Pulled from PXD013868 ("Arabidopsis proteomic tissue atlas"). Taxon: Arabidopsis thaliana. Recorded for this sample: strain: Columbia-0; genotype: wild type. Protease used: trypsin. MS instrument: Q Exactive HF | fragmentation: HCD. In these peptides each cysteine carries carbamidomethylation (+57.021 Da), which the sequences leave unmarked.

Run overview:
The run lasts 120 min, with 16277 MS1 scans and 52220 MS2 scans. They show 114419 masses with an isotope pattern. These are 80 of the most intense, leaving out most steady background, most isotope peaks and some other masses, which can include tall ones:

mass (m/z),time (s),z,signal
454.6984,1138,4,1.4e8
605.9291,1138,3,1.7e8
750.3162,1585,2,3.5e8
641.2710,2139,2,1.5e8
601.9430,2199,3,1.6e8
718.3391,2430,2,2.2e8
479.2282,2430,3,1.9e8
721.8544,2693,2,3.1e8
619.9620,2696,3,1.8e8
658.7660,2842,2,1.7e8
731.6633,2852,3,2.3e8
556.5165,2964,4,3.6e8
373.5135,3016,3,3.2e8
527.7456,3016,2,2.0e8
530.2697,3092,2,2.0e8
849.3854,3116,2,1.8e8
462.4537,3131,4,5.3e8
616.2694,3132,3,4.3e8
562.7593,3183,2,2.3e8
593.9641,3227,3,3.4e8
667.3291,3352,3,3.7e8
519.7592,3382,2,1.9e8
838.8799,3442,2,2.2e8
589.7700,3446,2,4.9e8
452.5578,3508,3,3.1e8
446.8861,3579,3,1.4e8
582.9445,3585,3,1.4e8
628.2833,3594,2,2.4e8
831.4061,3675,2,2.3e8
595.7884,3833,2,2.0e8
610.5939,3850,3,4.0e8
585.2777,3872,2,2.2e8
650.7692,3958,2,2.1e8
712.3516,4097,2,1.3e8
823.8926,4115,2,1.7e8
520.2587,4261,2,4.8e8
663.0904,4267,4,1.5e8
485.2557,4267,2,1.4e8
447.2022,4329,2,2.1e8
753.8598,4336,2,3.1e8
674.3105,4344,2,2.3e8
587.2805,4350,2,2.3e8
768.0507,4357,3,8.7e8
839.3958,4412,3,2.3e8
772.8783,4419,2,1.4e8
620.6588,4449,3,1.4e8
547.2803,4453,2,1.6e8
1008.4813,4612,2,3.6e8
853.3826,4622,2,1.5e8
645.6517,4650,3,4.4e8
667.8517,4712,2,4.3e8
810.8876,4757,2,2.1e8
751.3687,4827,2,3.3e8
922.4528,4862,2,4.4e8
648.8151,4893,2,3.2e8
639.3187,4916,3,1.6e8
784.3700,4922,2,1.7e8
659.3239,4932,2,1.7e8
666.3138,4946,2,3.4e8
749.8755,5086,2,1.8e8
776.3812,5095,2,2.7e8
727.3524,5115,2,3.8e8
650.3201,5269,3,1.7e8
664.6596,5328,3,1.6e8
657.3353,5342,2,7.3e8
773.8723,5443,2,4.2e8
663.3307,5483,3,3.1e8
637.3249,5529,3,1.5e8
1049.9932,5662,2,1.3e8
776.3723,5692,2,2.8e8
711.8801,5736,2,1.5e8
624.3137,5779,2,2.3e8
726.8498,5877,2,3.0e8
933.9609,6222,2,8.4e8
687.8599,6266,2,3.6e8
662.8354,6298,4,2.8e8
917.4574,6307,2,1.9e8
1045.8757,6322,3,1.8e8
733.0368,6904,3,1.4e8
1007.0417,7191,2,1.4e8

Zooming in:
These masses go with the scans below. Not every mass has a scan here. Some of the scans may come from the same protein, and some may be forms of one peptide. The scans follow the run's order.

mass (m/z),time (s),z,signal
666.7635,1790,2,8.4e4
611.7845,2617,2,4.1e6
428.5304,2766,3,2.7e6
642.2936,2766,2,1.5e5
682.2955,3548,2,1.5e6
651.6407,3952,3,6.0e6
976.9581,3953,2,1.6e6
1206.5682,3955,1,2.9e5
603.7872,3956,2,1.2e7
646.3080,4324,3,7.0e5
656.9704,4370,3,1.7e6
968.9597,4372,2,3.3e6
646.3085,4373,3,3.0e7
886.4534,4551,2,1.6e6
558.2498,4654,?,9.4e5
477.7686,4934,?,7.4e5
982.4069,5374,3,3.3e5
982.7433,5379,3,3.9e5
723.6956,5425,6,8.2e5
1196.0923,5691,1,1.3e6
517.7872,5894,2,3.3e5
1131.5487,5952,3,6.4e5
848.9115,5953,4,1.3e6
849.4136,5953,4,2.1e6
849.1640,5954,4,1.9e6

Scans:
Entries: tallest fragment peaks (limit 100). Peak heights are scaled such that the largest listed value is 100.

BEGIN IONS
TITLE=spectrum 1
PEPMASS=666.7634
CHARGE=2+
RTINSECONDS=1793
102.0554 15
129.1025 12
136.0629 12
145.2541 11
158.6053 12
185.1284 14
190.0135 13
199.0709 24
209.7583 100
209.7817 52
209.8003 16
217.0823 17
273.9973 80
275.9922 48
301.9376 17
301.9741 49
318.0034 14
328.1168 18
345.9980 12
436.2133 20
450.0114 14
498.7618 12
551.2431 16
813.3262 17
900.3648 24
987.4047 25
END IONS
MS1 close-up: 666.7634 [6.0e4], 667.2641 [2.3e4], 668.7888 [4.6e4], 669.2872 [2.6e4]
Identified fragments: 102.0554 (a1) | 199.0709 (b2-H2O) | 217.0823 (b2) | 328.1168 (b3-H2O) | 436.2133 (y4) | 551.2431 (y5) | 813.3262 (y7) | 900.3648 (y8) | 987.4047 (y9)
Peptide: ESESSDFDSSSR
ID confidence: 99%
From: Protein translocase subunit SecA (C24_LOCUS2214, A0A5S9VGN8)

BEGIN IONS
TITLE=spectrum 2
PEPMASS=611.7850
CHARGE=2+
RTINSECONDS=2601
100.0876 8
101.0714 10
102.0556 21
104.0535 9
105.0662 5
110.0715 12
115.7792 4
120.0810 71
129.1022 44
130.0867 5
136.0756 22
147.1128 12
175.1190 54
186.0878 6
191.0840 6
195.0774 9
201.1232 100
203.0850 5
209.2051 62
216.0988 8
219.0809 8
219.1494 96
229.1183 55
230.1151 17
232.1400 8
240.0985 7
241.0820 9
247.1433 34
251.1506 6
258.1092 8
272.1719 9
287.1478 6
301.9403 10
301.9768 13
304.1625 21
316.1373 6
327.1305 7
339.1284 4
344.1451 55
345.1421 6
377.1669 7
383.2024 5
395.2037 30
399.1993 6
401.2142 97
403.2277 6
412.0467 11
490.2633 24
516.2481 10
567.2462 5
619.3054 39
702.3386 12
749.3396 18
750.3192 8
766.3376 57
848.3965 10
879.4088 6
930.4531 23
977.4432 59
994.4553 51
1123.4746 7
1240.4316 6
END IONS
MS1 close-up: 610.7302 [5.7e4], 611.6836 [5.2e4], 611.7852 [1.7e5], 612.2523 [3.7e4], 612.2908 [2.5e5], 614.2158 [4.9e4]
Identified fragments: 102.0556 (imm(E)) | 104.0535 (imm(M)) | 175.1190 (y1) | 201.1232 (a2) | 229.1183 (b2) | 304.1625 (y2) | 344.1451 (b3) | 403.2277 (y3) | 490.2633 (y4) | 619.3054 (y5) | 702.3386 (y6-CH4SO) | 766.3376 (y6) | 879.4088 (y7) | 930.4531 (y8-CH4SO) | 977.4432 (y8-NH3) | 994.4553 (y8) | 1123.4746 (y9)
Peptide: VEDIM(+15.99)ESVER
ID confidence: 99%
From: Diaminopimelate decarboxylase 1, chloroplastic (LYSA1, Q949X7)

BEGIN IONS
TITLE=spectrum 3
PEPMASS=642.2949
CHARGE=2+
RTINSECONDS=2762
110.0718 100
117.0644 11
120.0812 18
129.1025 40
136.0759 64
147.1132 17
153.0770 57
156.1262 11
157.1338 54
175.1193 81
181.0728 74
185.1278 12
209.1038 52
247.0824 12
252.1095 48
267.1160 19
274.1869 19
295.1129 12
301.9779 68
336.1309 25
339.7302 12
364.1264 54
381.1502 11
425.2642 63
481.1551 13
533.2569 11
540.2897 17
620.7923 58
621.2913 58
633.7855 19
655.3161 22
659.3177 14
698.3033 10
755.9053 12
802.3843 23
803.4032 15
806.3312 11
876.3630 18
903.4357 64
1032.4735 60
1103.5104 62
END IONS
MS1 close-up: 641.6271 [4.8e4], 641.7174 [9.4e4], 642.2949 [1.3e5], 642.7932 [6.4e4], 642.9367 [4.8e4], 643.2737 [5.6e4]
Identified fragments: 110.0718 (imm(H)) | 120.0812 (imm(F)) | 153.0770 (a1) | 175.1193 (y1) | 181.0728 (b1) | 252.1095 (b2) | 381.1502 (b3) | 425.2642 (y3) | 540.2897 (y4) | 633.7855 (parent-NH3^2+) | 655.3161 (y5) | 802.3843 (y6) | 903.4357 (y7) | 1032.4735 (y8) | 1103.5104 (y9)
Peptide: (+43.01)-HAETFDDHLR
ID confidence: 90%
From: Diaminopimelate decarboxylase 1, chloroplastic (LYSA1, Q949X7) (or a close relative)

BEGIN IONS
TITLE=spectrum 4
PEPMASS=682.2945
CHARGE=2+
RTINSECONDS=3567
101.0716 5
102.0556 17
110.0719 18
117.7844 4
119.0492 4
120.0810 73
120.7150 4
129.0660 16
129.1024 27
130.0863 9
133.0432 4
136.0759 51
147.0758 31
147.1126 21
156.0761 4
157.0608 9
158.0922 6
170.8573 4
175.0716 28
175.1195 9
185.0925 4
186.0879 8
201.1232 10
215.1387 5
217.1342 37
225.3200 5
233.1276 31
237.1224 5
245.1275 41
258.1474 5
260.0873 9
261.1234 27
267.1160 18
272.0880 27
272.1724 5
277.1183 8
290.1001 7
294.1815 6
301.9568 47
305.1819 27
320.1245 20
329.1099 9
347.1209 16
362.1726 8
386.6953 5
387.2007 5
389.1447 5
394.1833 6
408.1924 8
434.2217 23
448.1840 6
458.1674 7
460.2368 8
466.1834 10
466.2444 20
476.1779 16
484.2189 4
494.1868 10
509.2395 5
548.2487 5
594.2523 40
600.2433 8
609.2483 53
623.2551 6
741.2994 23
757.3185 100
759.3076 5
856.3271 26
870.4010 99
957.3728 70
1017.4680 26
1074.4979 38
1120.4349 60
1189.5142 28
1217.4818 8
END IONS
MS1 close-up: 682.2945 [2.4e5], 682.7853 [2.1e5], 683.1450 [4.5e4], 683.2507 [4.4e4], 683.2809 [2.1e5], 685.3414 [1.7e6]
Identified fragments: 102.0556 (imm(E)) | 120.0810 (imm(F)) | 129.1024 (y1-H2O) | 130.0863 (y1-NH3) | 133.0432 (imm(C(cam))) | 136.0759 (imm(Y)) | 147.0758 (a2) | 147.1126 (y1) | 157.0608 (b2-H2O) | 175.0716 (b2) | 260.0873 (internal SDG) | 272.0880 (b3-H2O) | 290.1001 (b3) | 305.1819 (y3) | 320.1245 (internal DGF) | 329.1099 (b4-H2O) | 347.1209 (b4) | 434.2217 (y4) | 476.1779 (b5-H2O) | 494.1868 (b5) | 509.2395 (y8^2+) | 594.2523 (y5) | 757.3185 (y6) | 870.4010 (y7) | 1017.4680 (y8) | 1074.4979 (y9) | 1189.5142 (y10) | 1217.4818 (b11)
Peptide: SSDGFLYCEGTK
ID confidence: 99%
From: Diaminopimelate decarboxylase 1, chloroplastic (LYSA1, Q949X7) (or a close relative)
Probable second peptide in the scan: FPYTDCDAYGR, 2+, precursor 682.78. Ions: 175.1195 (y1) | 245.1275 (b2) | 408.1924 (b3) | 466.2444 (y4) | 741.2994 (y6) | 856.3271 (y7) | 957.3728 (y8) | 1120.4349 (y9)

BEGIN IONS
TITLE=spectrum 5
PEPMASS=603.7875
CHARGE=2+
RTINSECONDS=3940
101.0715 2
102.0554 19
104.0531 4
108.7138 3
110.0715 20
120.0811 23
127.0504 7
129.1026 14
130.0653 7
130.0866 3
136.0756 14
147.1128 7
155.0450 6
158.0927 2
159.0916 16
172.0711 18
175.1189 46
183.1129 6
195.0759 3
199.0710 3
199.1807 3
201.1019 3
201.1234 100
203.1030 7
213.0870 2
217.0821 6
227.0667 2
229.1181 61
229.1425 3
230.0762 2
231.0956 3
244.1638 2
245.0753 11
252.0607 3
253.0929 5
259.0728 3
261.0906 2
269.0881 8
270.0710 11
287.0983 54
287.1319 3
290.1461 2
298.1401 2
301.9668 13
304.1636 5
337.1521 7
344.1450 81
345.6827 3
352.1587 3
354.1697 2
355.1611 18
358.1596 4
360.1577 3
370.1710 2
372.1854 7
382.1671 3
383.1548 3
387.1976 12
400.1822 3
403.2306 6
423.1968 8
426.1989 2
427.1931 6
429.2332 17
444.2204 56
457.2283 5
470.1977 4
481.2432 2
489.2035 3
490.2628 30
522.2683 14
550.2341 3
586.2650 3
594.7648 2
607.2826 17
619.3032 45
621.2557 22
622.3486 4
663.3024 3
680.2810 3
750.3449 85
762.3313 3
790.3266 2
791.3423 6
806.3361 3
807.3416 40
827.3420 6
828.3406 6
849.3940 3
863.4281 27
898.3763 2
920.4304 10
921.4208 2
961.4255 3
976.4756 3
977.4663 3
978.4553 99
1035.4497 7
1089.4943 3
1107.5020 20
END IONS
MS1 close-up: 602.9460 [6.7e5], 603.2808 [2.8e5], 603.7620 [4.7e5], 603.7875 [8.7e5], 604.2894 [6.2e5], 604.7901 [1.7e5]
Against scan 2, this peptide measures about 15.99 Da lighter. Shared peaks include scan 2's b2, b3, y1, y2, y3, y4 and y5. Moved by the same mass: that scan's y6 to 750.3449, y7 to 863.4281, y8 to 978.4553, y9 to 1107.5020.
Identified fragments: 102.0554 (imm(E)) | 104.0531 (imm(M)) | 158.0927 (y1-NH3) | 175.1189 (y1) | 199.0710 (internal ES-H2O) | 201.1234 (a2) | 217.0821 (internal ES) | 227.0667 (internal ED-H2O) | 229.1181 (b2) | 245.0753 (internal ED) | 261.0906 (internal ME) | 287.1319 (y2-NH3) | 304.1636 (y2) | 344.1450 (b3) | 358.1596 (internal EDI) | 360.1577 (internal DIM) | 403.2306 (y3) | 429.2332 (a4) | 457.2283 (b4) | 489.2035 (internal EDIM) | 490.2628 (y4) | 619.3032 (y5) | 750.3449 (y6) | 863.4281 (y7) | 961.4255 (y8-NH3) | 978.4553 (y8) | 1089.4943 (y9-H2O) | 1107.5020 (y9)
Peptide: VEDIMESVER
ID confidence: 99%
From: Diaminopimelate decarboxylase 1, chloroplastic (LYSA1, Q949X7)

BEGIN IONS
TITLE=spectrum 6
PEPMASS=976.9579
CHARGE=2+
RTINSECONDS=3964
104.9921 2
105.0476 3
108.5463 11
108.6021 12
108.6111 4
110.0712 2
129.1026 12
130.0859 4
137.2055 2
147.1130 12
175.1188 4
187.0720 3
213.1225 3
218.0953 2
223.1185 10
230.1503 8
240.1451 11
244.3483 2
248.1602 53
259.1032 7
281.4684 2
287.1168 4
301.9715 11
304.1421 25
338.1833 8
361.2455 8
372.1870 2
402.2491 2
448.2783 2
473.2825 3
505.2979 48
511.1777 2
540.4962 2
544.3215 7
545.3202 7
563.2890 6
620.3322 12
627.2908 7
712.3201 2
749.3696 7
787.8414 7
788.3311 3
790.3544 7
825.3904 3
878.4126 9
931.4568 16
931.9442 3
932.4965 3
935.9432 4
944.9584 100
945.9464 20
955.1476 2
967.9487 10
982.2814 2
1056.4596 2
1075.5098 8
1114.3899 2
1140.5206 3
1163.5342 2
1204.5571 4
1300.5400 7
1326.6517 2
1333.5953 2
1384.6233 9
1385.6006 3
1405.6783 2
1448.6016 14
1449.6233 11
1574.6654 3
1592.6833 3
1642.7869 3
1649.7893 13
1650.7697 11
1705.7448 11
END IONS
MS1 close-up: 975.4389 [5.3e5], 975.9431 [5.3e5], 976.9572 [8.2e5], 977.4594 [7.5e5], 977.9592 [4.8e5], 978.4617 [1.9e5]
Identified fragments: 129.1026 (y1-H2O) | 130.0859 (y1-NH3) | 147.1130 (y1) | 230.1503 (y2-H2O) | 240.1451 (b2-CH4SO) | 248.1602 (y2) | 287.1168 (b2-NH3) | 304.1421 (b2) | 361.2455 (y3) | 448.2783 (y4) | 505.2979 (y5) | 620.3322 (y6) | 627.2908 (b5) | 749.3696 (y7) | 787.8414 (b13-H2O^2+) | 788.3311 (b13-NH3^2+) | 790.3544 (b6) | 825.3904 (y14^2+) | 878.4126 (y8) | 944.9584 (parent-CH4SO^2+) | 967.9487 (parent-H2O^2+) | 1075.5098 (b8) | 1204.5571 (b9) | 1333.5953 (b10) | 1384.6233 (b11-CH4SO) | 1448.6016 (b11) | 1574.6654 (b13-H2O) | 1592.6833 (b13) | 1649.7893 (y14) | 1705.7448 (b14)
Peptide: M(+15.99)RPPEYWVEEDGSITK
ID confidence: 99%
From: Diaminopimelate decarboxylase 1, chloroplastic (LYSA1, Q949X7) (or a close relative)

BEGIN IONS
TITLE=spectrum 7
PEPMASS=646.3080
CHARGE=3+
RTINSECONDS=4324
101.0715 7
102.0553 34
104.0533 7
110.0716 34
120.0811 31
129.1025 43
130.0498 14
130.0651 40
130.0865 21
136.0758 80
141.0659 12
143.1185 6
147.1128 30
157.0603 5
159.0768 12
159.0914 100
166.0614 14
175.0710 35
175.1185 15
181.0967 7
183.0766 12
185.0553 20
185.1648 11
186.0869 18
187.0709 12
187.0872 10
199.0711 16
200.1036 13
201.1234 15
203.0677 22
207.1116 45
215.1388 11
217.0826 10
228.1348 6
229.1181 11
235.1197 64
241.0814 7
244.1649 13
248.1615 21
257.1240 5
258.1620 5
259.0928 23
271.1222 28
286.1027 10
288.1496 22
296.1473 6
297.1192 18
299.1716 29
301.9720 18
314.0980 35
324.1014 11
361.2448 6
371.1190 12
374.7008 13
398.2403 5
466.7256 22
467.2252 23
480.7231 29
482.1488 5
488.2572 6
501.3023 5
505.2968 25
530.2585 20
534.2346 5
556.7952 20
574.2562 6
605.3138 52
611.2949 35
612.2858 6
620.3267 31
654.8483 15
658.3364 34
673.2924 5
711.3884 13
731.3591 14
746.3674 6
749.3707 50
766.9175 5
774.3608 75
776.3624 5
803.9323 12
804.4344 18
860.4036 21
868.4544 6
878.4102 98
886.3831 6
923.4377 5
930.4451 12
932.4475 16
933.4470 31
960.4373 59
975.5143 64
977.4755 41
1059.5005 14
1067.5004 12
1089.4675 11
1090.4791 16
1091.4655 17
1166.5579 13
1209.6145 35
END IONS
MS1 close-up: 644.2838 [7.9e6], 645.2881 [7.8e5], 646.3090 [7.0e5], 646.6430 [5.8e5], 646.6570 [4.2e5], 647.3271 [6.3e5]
Relative to scan 6, the neutral mass is about 16.00 Da lighter. The peaks in common include scan 6's y1, y2, y3, y5, y6, y7 and y8. Moved by the same mass: that scan's b2 to 288.1496, b5 to 611.2949, b6 to 774.3608, b8 to 1059.5005.
Identified fragments: 102.0553 (imm(E)) | 104.0533 (imm(M)) | 129.1025 (y1-H2O) | 130.0865 (y1-NH3) | 136.0758 (imm(Y)) | 147.1128 (y1) | 159.0914 (imm(W)) | 248.1615 (y2) | 271.1222 (b2-NH3) | 288.1496 (b2) | 361.2448 (y3) | 480.7231 (b7^2+) | 505.2968 (y5) | 530.2585 (b8^2+) | 611.2949 (b5) | 620.3267 (y6) | 731.3591 (y7-H2O) | 746.3674 (a6) | 749.3707 (y7) | 774.3608 (b6) | 860.4036 (y8-H2O) | 878.4102 (y8) | 932.4475 (a7) | 960.4373 (b7) | 977.4755 (y9) | 1059.5005 (b8)
Peptide: MRPPEYWVEEDGSITK
ID confidence: 99%
From: Diaminopimelate decarboxylase 1, chloroplastic (LYSA1, Q949X7) (or a close relative)

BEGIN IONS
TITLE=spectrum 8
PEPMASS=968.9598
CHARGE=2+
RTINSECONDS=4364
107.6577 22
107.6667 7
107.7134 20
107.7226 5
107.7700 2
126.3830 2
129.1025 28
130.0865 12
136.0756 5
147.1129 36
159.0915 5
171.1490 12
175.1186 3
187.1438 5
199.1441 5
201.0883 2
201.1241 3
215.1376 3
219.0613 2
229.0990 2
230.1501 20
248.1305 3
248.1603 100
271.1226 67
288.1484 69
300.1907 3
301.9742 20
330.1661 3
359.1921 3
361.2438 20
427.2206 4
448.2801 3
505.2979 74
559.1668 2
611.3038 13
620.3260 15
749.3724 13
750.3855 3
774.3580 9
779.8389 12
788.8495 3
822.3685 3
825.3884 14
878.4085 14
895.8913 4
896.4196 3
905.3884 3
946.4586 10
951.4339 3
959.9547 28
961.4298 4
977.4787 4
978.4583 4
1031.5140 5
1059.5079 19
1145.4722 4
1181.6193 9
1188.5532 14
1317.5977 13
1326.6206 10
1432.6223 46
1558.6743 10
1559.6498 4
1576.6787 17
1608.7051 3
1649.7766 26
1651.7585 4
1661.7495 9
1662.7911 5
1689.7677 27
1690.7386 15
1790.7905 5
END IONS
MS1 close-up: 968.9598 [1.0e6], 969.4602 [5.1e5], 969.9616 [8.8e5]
Same neutral mass as scan 7, at another charge. Recurring here: scan 7's y1, y2, y3, y5, y6, y7, y8 and y9.
Identified fragments: 129.1025 (y1-H2O) | 130.0865 (y1-NH3) | 136.0756 (imm(Y)) | 147.1129 (y1) | 159.0915 (imm(W)) | 187.1438 (internal IT-CO) | 201.1241 (internal SI) | 215.1376 (internal IT) | 230.1501 (y2-H2O) | 248.1603 (y2) | 271.1226 (b2-NH3) | 288.1484 (b2) | 359.1921 (internal GSIT) | 361.2438 (y3) | 448.2801 (y4) | 505.2979 (y5) | 611.3038 (b5) | 620.3260 (y6) | 749.3724 (y7) | 774.3580 (b6) | 779.8389 (b13-H2O^2+) | 788.8495 (b13^2+) | 825.3884 (y14^2+) | 878.4085 (y8) | 959.9547 (parent-H2O^2+) | 977.4787 (y9) | 1031.5140 (a8) | 1059.5079 (b8) | 1188.5532 (b9) | 1317.5977 (b10) | 1326.6206 (y11) | 1432.6223 (b11) | 1558.6743 (b13-H2O) | 1559.6498 (b13-NH3) | 1576.6787 (b13) | 1649.7766 (y14) | 1689.7677 (b14) | 1790.7905 (b15)
Peptide: MRPPEYWVEEDGSITK
ID confidence: 99%
From: Diaminopimelate decarboxylase 1, chloroplastic (LYSA1, Q949X7) (or a close relative)

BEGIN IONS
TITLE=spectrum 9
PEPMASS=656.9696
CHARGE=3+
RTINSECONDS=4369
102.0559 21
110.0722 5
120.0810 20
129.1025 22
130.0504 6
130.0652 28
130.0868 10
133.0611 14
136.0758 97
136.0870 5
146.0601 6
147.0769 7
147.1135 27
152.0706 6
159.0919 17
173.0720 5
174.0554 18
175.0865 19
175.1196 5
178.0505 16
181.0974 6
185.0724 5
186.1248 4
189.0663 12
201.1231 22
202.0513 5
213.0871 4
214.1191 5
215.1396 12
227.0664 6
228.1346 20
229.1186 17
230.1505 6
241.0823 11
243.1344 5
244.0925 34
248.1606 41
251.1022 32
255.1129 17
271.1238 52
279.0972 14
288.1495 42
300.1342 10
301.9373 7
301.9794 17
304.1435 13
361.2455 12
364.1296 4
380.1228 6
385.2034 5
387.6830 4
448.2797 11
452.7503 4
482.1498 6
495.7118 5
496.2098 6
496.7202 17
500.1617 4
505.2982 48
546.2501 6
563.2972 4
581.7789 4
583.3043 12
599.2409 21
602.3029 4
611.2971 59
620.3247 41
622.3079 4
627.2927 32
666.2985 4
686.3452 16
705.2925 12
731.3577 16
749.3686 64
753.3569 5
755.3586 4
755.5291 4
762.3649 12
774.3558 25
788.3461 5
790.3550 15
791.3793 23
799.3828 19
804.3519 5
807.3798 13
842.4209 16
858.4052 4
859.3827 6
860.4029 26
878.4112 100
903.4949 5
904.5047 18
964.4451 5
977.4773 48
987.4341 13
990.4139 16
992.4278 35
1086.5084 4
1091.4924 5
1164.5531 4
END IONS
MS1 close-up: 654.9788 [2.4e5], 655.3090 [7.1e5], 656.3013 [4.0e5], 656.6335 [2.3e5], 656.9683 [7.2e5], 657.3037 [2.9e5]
Relative to scan 8, the neutral mass is about 31.98 Da heavier. Recurring here: that scan's y2, y3, y4, y5, y6, y7, y8 and y9. Shifted by that mass: that scan's b8 to 1091.4924.
Identified fragments: 102.0559 (imm(E)) | 129.1025 (y1-H2O) | 130.0868 (y1-NH3) | 136.0758 (imm(Y)) | 147.1135 (y1) | 159.0919 (imm(W)) | 201.1231 (internal SI) | 215.1396 (internal IT) | 229.1186 (internal VE) | 230.1505 (y2-H2O) | 248.1606 (y2) | 271.1238 (b2-NH3) | 288.1495 (b2) | 361.2455 (y3) | 385.2034 (b3) | 387.6830 (b6^2+) | 448.2797 (y4) | 496.7202 (b7^2+) | 505.2982 (y5) | 546.2501 (b8^2+) | 583.3043 (a5) | 611.2971 (b5) | 620.3247 (y6) | 666.2985 (b10-H2O^2+) | 705.2925 (internal PPEYW(+31.99)) | 731.3577 (y7-H2O) | 749.3686 (y7) | 774.3558 (b6) | 804.3519 (internal PPEYW(+31.99)V) | 860.4029 (y8-H2O) | 878.4112 (y8) | 977.4773 (y9) | 992.4278 (b7) | 1091.4924 (b8)
Peptide: MRPPEYW(+31.99)VEEDGSITK
ID confidence: 90%
From: Diaminopimelate decarboxylase 1, chloroplastic (LYSA1, Q949X7) (or a close relative)

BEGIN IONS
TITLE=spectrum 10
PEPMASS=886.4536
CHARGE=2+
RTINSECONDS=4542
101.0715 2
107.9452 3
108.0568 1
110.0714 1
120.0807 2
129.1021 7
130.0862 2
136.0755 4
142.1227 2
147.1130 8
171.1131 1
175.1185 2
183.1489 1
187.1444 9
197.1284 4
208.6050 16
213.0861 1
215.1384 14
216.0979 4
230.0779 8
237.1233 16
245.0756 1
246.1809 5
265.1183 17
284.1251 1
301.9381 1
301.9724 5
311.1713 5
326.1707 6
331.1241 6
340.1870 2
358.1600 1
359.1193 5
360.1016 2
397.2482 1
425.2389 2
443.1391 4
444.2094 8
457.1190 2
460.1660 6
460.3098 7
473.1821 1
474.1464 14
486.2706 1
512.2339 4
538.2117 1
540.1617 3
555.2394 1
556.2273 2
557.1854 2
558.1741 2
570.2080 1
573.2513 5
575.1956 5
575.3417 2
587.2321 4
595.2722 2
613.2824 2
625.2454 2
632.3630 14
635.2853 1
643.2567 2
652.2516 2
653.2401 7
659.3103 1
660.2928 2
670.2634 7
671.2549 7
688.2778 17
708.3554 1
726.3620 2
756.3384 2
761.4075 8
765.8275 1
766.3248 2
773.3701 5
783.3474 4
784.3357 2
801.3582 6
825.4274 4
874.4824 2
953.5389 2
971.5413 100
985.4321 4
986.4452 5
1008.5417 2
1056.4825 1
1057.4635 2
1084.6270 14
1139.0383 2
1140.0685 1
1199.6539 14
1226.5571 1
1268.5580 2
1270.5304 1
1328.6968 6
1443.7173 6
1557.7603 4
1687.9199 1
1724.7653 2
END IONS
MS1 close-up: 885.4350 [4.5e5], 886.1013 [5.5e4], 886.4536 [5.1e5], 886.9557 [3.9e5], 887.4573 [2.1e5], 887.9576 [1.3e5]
Identified fragments: 129.1021 (y1-H2O) | 130.0862 (y1-NH3) | 147.1130 (y1) | 187.1444 (a2) | 197.1284 (b2-H2O) | 215.1384 (b2) | 216.0979 (internal TN) | 230.0779 (internal ND) | 245.0756 (internal DE) | 246.1809 (y2) | 311.1713 (b3-H2O) | 326.1707 (internal DLP) | 331.1241 (internal TND) | 340.1870 (internal PIE) | 358.1600 (internal EDL) | 359.1193 (internal NDE) | 360.1016 (internal DED) | 444.2094 (b4) | 460.1660 (internal TNDE) | 460.3098 (y4) | 474.1464 (internal NDED) | 486.2706 (y9^2+) | 512.2339 (internal PIEGD) | 555.2394 (b5-H2O) | 556.2273 (b5-NH3) | 573.2513 (b5) | 575.3417 (y5) | 613.2824 (internal PIEGDT) | 632.3630 (y6) | 670.2634 (b6-H2O) | 671.2549 (b6-NH3) | 688.2778 (b6) | 761.4075 (y7) | 773.3701 (a7) | 783.3474 (b7-H2O) | 784.3357 (b7-NH3) | 801.3582 (b7) | 874.4824 (y8) | 953.5389 (y9-H2O) | 971.5413 (y9) | 1084.6270 (y10) | 1199.6539 (y11) | 1328.6968 (y12) | 1443.7173 (y13) | 1557.7603 (y14)
Peptide: ITNDEDLPIEGDTIVK
ID confidence: 99%
From: Protein translocase subunit SecA (C24_LOCUS2214, A0A5S9VGN8)

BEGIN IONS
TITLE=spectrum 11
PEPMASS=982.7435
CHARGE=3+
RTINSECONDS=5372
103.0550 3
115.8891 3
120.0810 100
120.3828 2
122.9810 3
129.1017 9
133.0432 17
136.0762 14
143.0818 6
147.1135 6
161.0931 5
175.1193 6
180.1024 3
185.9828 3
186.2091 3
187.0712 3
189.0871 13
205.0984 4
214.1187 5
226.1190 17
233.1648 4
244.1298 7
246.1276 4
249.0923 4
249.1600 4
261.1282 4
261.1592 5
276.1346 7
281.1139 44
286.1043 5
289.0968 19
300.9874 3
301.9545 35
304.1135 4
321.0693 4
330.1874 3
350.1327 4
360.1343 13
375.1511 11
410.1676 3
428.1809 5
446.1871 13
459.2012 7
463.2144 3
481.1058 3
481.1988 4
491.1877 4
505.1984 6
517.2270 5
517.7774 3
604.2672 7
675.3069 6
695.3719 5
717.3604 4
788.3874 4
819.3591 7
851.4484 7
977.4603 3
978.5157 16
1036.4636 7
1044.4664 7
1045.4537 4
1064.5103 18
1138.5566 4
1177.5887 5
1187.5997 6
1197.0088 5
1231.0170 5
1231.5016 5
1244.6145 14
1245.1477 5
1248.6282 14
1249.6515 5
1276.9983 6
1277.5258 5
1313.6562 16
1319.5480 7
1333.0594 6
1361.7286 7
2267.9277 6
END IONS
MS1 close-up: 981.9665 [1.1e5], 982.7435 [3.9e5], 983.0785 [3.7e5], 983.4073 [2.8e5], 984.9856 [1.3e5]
Identified fragments: 120.0810 (imm(F)) | 133.0432 (imm(C(cam))) | 161.0931 (a2) | 189.0871 (b2) | 214.1187 (internal AAA) | 281.1139 (y2) | 286.1043 (b3-H2O) | 304.1135 (b3) | 375.1511 (b4) | 428.1809 (b5-H2O) | 446.1871 (b5) | 517.2270 (b6) | 1036.4636 (b20^2+) | 1277.5258 (y22-NH3^2+) | 1333.0594 (b24^2+)
Peptide: STDAAAMDGHCLFDKPTGPVCCCLFD selected as M+1
ID confidence: 90%
From: Putative defensin-like protein 274 (At5g60615, Q2V2W7)

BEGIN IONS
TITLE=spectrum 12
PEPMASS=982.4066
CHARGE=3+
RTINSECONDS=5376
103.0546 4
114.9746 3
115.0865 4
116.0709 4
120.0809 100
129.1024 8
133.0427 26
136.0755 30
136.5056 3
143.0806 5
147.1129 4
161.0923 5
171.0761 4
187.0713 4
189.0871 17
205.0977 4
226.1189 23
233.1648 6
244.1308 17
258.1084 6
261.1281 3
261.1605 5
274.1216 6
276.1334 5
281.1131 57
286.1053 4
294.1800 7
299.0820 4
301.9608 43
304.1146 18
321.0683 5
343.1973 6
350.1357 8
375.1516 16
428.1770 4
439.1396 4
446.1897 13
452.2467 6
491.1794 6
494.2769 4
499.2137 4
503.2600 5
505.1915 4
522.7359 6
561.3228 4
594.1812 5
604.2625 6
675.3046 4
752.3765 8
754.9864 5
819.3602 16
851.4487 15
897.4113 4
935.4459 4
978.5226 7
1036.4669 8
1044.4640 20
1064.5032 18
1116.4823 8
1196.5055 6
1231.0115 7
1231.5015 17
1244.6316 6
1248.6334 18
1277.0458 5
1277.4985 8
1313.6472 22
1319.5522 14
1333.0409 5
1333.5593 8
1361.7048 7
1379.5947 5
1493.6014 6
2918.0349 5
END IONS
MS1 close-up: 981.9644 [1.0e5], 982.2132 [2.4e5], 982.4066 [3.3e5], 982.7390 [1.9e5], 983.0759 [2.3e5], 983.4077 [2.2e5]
Identified fragments: 120.0809 (imm(F)) | 133.0427 (imm(C(cam))) | 161.0923 (a2) | 171.0761 (b2-H2O) | 189.0871 (b2) | 258.1084 (internal DAA) | 274.1216 (internal AAM) | 281.1131 (y2) | 286.1053 (b3-H2O) | 304.1146 (b3) | 375.1516 (b4) | 428.1770 (b5-H2O) | 446.1897 (b5) | 499.2137 (b6-H2O) | 594.1812 (internal CCCL) | 1036.4669 (b20^2+) | 1116.4823 (b21^2+) | 1196.5055 (b22^2+)
Peptide: STDAAAMDGHCLFDKPTGPVCCCLFD
ID confidence: 90%
From: Putative defensin-like protein 274 (At5g60615, Q2V2W7)

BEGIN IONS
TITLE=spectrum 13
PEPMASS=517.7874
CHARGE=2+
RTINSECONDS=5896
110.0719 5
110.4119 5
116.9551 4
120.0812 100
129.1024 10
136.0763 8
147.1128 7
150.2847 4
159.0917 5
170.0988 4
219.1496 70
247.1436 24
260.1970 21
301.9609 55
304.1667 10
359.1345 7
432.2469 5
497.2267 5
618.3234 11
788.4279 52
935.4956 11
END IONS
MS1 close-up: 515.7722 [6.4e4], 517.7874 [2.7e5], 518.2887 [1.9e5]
Identified fragments: 120.0812 (imm(F)) | 129.1024 (y1-H2O) | 147.1128 (y1) | 159.0917 (imm(W)) | 219.1496 (a2) | 247.1436 (b2) | 260.1970 (y2) | 304.1667 (b3) | 359.1345 (internal WGD) | 432.2469 (y4) | 618.3234 (y5) | 788.4279 (y7) | 935.4956 (y8)
Peptide: VFGLWGDLK
ID confidence: 99%
From: Protein translocase subunit SecA (C24_LOCUS2214, A0A5S9VGN8)

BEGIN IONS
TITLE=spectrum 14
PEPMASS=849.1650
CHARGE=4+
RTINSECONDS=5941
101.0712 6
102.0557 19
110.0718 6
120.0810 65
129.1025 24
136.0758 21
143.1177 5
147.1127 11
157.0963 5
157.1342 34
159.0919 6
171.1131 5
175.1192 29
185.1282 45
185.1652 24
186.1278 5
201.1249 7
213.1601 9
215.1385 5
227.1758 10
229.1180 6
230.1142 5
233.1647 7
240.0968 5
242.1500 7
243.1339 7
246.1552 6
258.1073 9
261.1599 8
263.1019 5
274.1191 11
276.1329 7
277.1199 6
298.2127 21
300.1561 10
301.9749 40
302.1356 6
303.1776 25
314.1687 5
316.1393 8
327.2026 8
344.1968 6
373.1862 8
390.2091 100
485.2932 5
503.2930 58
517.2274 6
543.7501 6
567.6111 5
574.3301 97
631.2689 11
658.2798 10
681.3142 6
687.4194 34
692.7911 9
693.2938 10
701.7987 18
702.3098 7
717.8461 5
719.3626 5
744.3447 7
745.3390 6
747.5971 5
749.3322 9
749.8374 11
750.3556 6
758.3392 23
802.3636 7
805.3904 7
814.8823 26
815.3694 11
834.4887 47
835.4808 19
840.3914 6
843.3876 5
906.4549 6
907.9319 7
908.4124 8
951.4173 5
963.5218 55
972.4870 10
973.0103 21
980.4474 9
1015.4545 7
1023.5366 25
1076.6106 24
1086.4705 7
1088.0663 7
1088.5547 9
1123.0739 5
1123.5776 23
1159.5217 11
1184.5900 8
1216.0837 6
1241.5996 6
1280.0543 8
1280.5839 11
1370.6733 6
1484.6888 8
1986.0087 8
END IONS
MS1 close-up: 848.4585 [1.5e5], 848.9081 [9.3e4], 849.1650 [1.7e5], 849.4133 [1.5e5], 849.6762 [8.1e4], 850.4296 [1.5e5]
Identified fragments: 101.0712 (imm(Q)) | 102.0557 (imm(E)) | 110.0718 (imm(H)) | 120.0810 (imm(F)) | 157.1342 (internal LA-CO) | 159.0919 (imm(W)) | 175.1192 (y1) | 185.1282 (internal LA) | 201.1249 (internal SI) | 215.1385 (internal LE-CO) | 227.1758 (internal IL) | 230.1142 (internal EQ-CO) | 233.1647 (internal FI-CO) | 240.0968 (internal EQ-H2O) | 242.1500 (internal QL) | 243.1339 (internal LE) | 258.1073 (internal EQ) | 261.1599 (internal FI) | 277.1199 (internal EF) | 298.2127 (internal ILA) | 300.1561 (internal LAD) | 303.1776 (y2) | 316.1393 (b6^2+) | 373.1862 (y3-NH3) | 390.2091 (y3) | 503.2930 (y4) | 517.2274 (b5) | 543.7501 (b10^2+) | 574.3301 (y5) | 631.2689 (b6) | 658.2798 (b13^2+) | 687.4194 (y6) | 692.7911 (b14-H2O^2+) | 693.2938 (b14-NH3^2+) | 701.7987 (b14^2+) | 749.3322 (b15-H2O^2+) | 749.8374 (b15-NH3^2+) | 758.3392 (b15^2+) | 814.8823 (b16^2+) | 834.4887 (y7) | 951.4173 (b19^2+) | 963.5218 (y8) | 1015.4545 (b9) | 1076.6106 (y9) | 1088.5547 (y20-NH3^2+)
Peptide: HGNAHNPTWAGGDSILADSGTEQLEFIALSQR selected as M+1
ID confidence: 95%
From: Mannosyl-oligosaccharide 1,2-alpha-mannosidase MNS2 (MNS2, Q8H116)

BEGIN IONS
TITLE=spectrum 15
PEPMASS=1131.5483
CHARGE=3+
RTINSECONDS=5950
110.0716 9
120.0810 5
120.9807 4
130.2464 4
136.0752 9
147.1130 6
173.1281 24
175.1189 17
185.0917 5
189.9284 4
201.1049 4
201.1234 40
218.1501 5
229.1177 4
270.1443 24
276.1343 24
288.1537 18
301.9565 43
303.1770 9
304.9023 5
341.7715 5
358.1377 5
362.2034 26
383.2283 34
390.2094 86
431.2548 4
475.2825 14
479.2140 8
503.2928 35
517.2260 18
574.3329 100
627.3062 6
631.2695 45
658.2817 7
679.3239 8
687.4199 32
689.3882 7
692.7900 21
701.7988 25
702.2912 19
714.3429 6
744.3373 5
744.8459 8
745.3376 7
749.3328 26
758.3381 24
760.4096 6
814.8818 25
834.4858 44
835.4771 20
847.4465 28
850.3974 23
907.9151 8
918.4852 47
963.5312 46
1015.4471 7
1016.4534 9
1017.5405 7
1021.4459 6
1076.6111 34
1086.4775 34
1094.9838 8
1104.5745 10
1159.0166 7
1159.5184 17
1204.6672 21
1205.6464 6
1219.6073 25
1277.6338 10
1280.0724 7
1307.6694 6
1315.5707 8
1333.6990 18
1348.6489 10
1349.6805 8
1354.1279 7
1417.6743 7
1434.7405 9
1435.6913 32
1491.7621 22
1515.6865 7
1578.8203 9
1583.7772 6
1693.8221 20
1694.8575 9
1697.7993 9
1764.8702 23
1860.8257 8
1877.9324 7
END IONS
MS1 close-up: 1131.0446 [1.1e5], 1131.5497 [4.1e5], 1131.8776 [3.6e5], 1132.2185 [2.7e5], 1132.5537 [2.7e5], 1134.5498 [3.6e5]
Identified fragments: 110.0716 (imm(H)) | 120.0810 (imm(F)) | 173.1281 (internal SI-CO) | 175.1189 (y1) | 201.1234 (internal SI) | 303.1770 (y2) | 390.2094 (y3) | 503.2928 (y4) | 517.2260 (b5) | 574.3329 (y5) | 631.2695 (b6) | 658.2817 (b13^2+) | 687.4199 (y6) | 692.7900 (b14-H2O^2+) | 701.7988 (b14^2+) | 749.3328 (b15-H2O^2+) | 758.3381 (b15^2+) | 814.8818 (b16^2+) | 834.4858 (y7) | 850.3974 (b17^2+) | 907.9151 (b18^2+) | 963.5312 (y8) | 1015.4471 (b9) | 1016.4534 (b9 iso1) | 1021.4459 (b21-H2O^2+) | 1076.6111 (y9) | 1086.4775 (b10) | 1094.9838 (b22^2+) | 1159.0166 (b23^2+) | 1159.5184 (b23^2+ iso1) | 1204.6672 (y10) | 1280.0724 (b25^2+) | 1315.5707 (b13) | 1333.6990 (y11) | 1434.7405 (y12) | 1491.7621 (y13) | 1515.6865 (b15) | 1578.8203 (y14) | 1693.8221 (y15) | 1764.8702 (y16) | 1877.9324 (y17)
Peptide: HGNAHNPTWAGGDSILADSGTEQLEFIALSQR
ID confidence: 99%
From: Mannosyl-oligosaccharide 1,2-alpha-mannosidase MNS2 (MNS2, Q8H116)

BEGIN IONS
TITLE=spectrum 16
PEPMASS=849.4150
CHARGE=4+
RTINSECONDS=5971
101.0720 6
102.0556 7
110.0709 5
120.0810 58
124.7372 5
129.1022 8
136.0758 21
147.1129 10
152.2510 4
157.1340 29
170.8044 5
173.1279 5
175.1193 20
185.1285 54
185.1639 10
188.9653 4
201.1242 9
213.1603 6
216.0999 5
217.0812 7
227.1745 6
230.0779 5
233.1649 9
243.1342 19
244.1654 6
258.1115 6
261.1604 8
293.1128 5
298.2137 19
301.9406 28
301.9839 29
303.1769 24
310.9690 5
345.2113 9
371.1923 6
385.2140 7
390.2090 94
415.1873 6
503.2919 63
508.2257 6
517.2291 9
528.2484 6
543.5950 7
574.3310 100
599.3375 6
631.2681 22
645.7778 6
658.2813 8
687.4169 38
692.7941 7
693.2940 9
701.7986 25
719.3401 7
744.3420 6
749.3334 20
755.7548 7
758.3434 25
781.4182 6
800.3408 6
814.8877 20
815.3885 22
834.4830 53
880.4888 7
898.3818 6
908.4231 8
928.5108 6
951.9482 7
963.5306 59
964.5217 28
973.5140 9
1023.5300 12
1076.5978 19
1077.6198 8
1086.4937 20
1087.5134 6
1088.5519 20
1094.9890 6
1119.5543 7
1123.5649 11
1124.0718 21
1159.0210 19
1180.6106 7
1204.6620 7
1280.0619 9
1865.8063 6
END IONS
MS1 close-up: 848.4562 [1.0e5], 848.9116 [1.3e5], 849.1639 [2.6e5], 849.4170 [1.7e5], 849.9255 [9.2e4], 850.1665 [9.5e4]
Identified fragments: 101.0720 (imm(Q)) | 102.0556 (imm(E)) | 110.0709 (imm(H)) | 120.0810 (imm(F)) | 157.1340 (internal LA-CO) | 173.1279 (internal SI-CO) | 175.1193 (y1) | 185.1285 (internal LA) | 201.1242 (internal SI) | 216.0999 (internal SQ) | 227.1745 (internal IL) | 230.0779 (internal GGD) | 233.1649 (internal FI-CO) | 243.1342 (internal LE) | 261.1604 (internal FI) | 298.2137 (internal ILA) | 303.1769 (y2) | 371.1923 (internal EQL) | 390.2090 (y3) | 415.1873 (b8^2+) | 503.2919 (y4) | 508.2257 (b9^2+) | 517.2291 (b5) | 543.5950 (b16^3+) | 574.3310 (y5) | 631.2681 (b6) | 658.2813 (b13^2+) | 687.4169 (y6) | 692.7941 (b14-H2O^2+) | 693.2940 (b14-NH3^2+) | 701.7986 (b14^2+) | 749.3334 (b15-H2O^2+) | 758.3434 (b15^2+) | 814.8877 (b16^2+) | 815.3885 (b16^2+ iso1) | 834.4830 (y7) | 963.5306 (y8) | 1076.5978 (y9) | 1086.4937 (b10) | 1088.5519 (y20-NH3^2+) | 1094.9890 (b22^2+) | 1159.0210 (b23^2+) | 1180.6106 (y23-H2O^2+) | 1204.6620 (y10) | 1280.0619 (b25^2+)
Peptide: HGNAHNPTWAGGDSILADSGTEQLEFIALSQR selected as M+2
ID confidence: 99%
From: Mannosyl-oligosaccharide 1,2-alpha-mannosidase MNS2 (MNS2, Q8H116)

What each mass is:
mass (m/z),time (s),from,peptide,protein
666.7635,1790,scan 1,ESESSDFDSSSR,Protein translocase subunit SecA (A0A5S9VGN8)
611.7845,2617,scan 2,VEDIM(+15.99)ESVER,LYSA1
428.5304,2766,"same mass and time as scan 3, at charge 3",(+43.01)-HAETFDDHLR,LYSA1 (or a close relative)
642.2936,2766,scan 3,(+43.01)-HAETFDDHLR,LYSA1 (or a close relative)
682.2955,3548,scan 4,SSDGFLYCEGTK,LYSA1 (or a close relative)
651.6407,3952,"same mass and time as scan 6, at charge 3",M(+15.99)RPPEYWVEEDGSITK,LYSA1 (or a close relative)
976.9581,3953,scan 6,M(+15.99)RPPEYWVEEDGSITK,LYSA1 (or a close relative)
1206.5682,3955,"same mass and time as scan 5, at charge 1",VEDIMESVER,LYSA1
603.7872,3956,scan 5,VEDIMESVER,LYSA1
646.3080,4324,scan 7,MRPPEYWVEEDGSITK,LYSA1 (or a close relative)
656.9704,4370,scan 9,MRPPEYW(+31.99)VEEDGSITK,LYSA1 (or a close relative)
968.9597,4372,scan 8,MRPPEYWVEEDGSITK,LYSA1 (or a close relative)
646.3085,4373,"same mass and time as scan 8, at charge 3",MRPPEYWVEEDGSITK,LYSA1 (or a close relative)
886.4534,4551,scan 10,ITNDEDLPIEGDTIVK,Protein translocase subunit SecA (A0A5S9VGN8)
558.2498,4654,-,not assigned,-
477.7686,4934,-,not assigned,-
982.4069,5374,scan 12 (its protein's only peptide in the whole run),STDAAAMDGHCLFDKPTGPVCCCLFD,At5g60615 (rests on one peptide)
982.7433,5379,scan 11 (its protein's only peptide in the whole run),STDAAAMDGHCLFDKPTGPVCCCLFD selected as M+1,At5g60615 (rests on one peptide)
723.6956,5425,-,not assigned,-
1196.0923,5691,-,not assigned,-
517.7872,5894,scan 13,VFGLWGDLK,Protein translocase subunit SecA (A0A5S9VGN8)
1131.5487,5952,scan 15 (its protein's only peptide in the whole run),HGNAHNPTWAGGDSILADSGTEQLEFIALSQR,MNS2 (rests on one peptide)
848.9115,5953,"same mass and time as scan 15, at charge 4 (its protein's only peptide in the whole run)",HGNAHNPTWAGGDSILADSGTEQLEFIALSQR,MNS2 (rests on one peptide)
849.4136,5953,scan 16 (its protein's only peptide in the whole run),HGNAHNPTWAGGDSILADSGTEQLEFIALSQR selected as M+2,MNS2 (rests on one peptide)
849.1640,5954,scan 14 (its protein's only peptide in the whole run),HGNAHNPTWAGGDSILADSGTEQLEFIALSQR selected as M+1,MNS2 (rests on one peptide)

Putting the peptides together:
- Scans 1, 10 and 13: 3 peptides of Protein translocase subunit SecA (C24_LOCUS2214, A0A5S9VGN8). These scans cover residues 123-134, 199-207 and 1510-1525 of its 1805 residues.
- Scans 2, 3, 4, 5, 6, 7, 8 and 9: 4 peptides of Diaminopimelate decarboxylase 1, chloroplastic (LYSA1, Q949X7). These scans cover residues 70-91, 452-467 and 470-479 of its 484 residues. 3 of the peptides could also come from a close relative.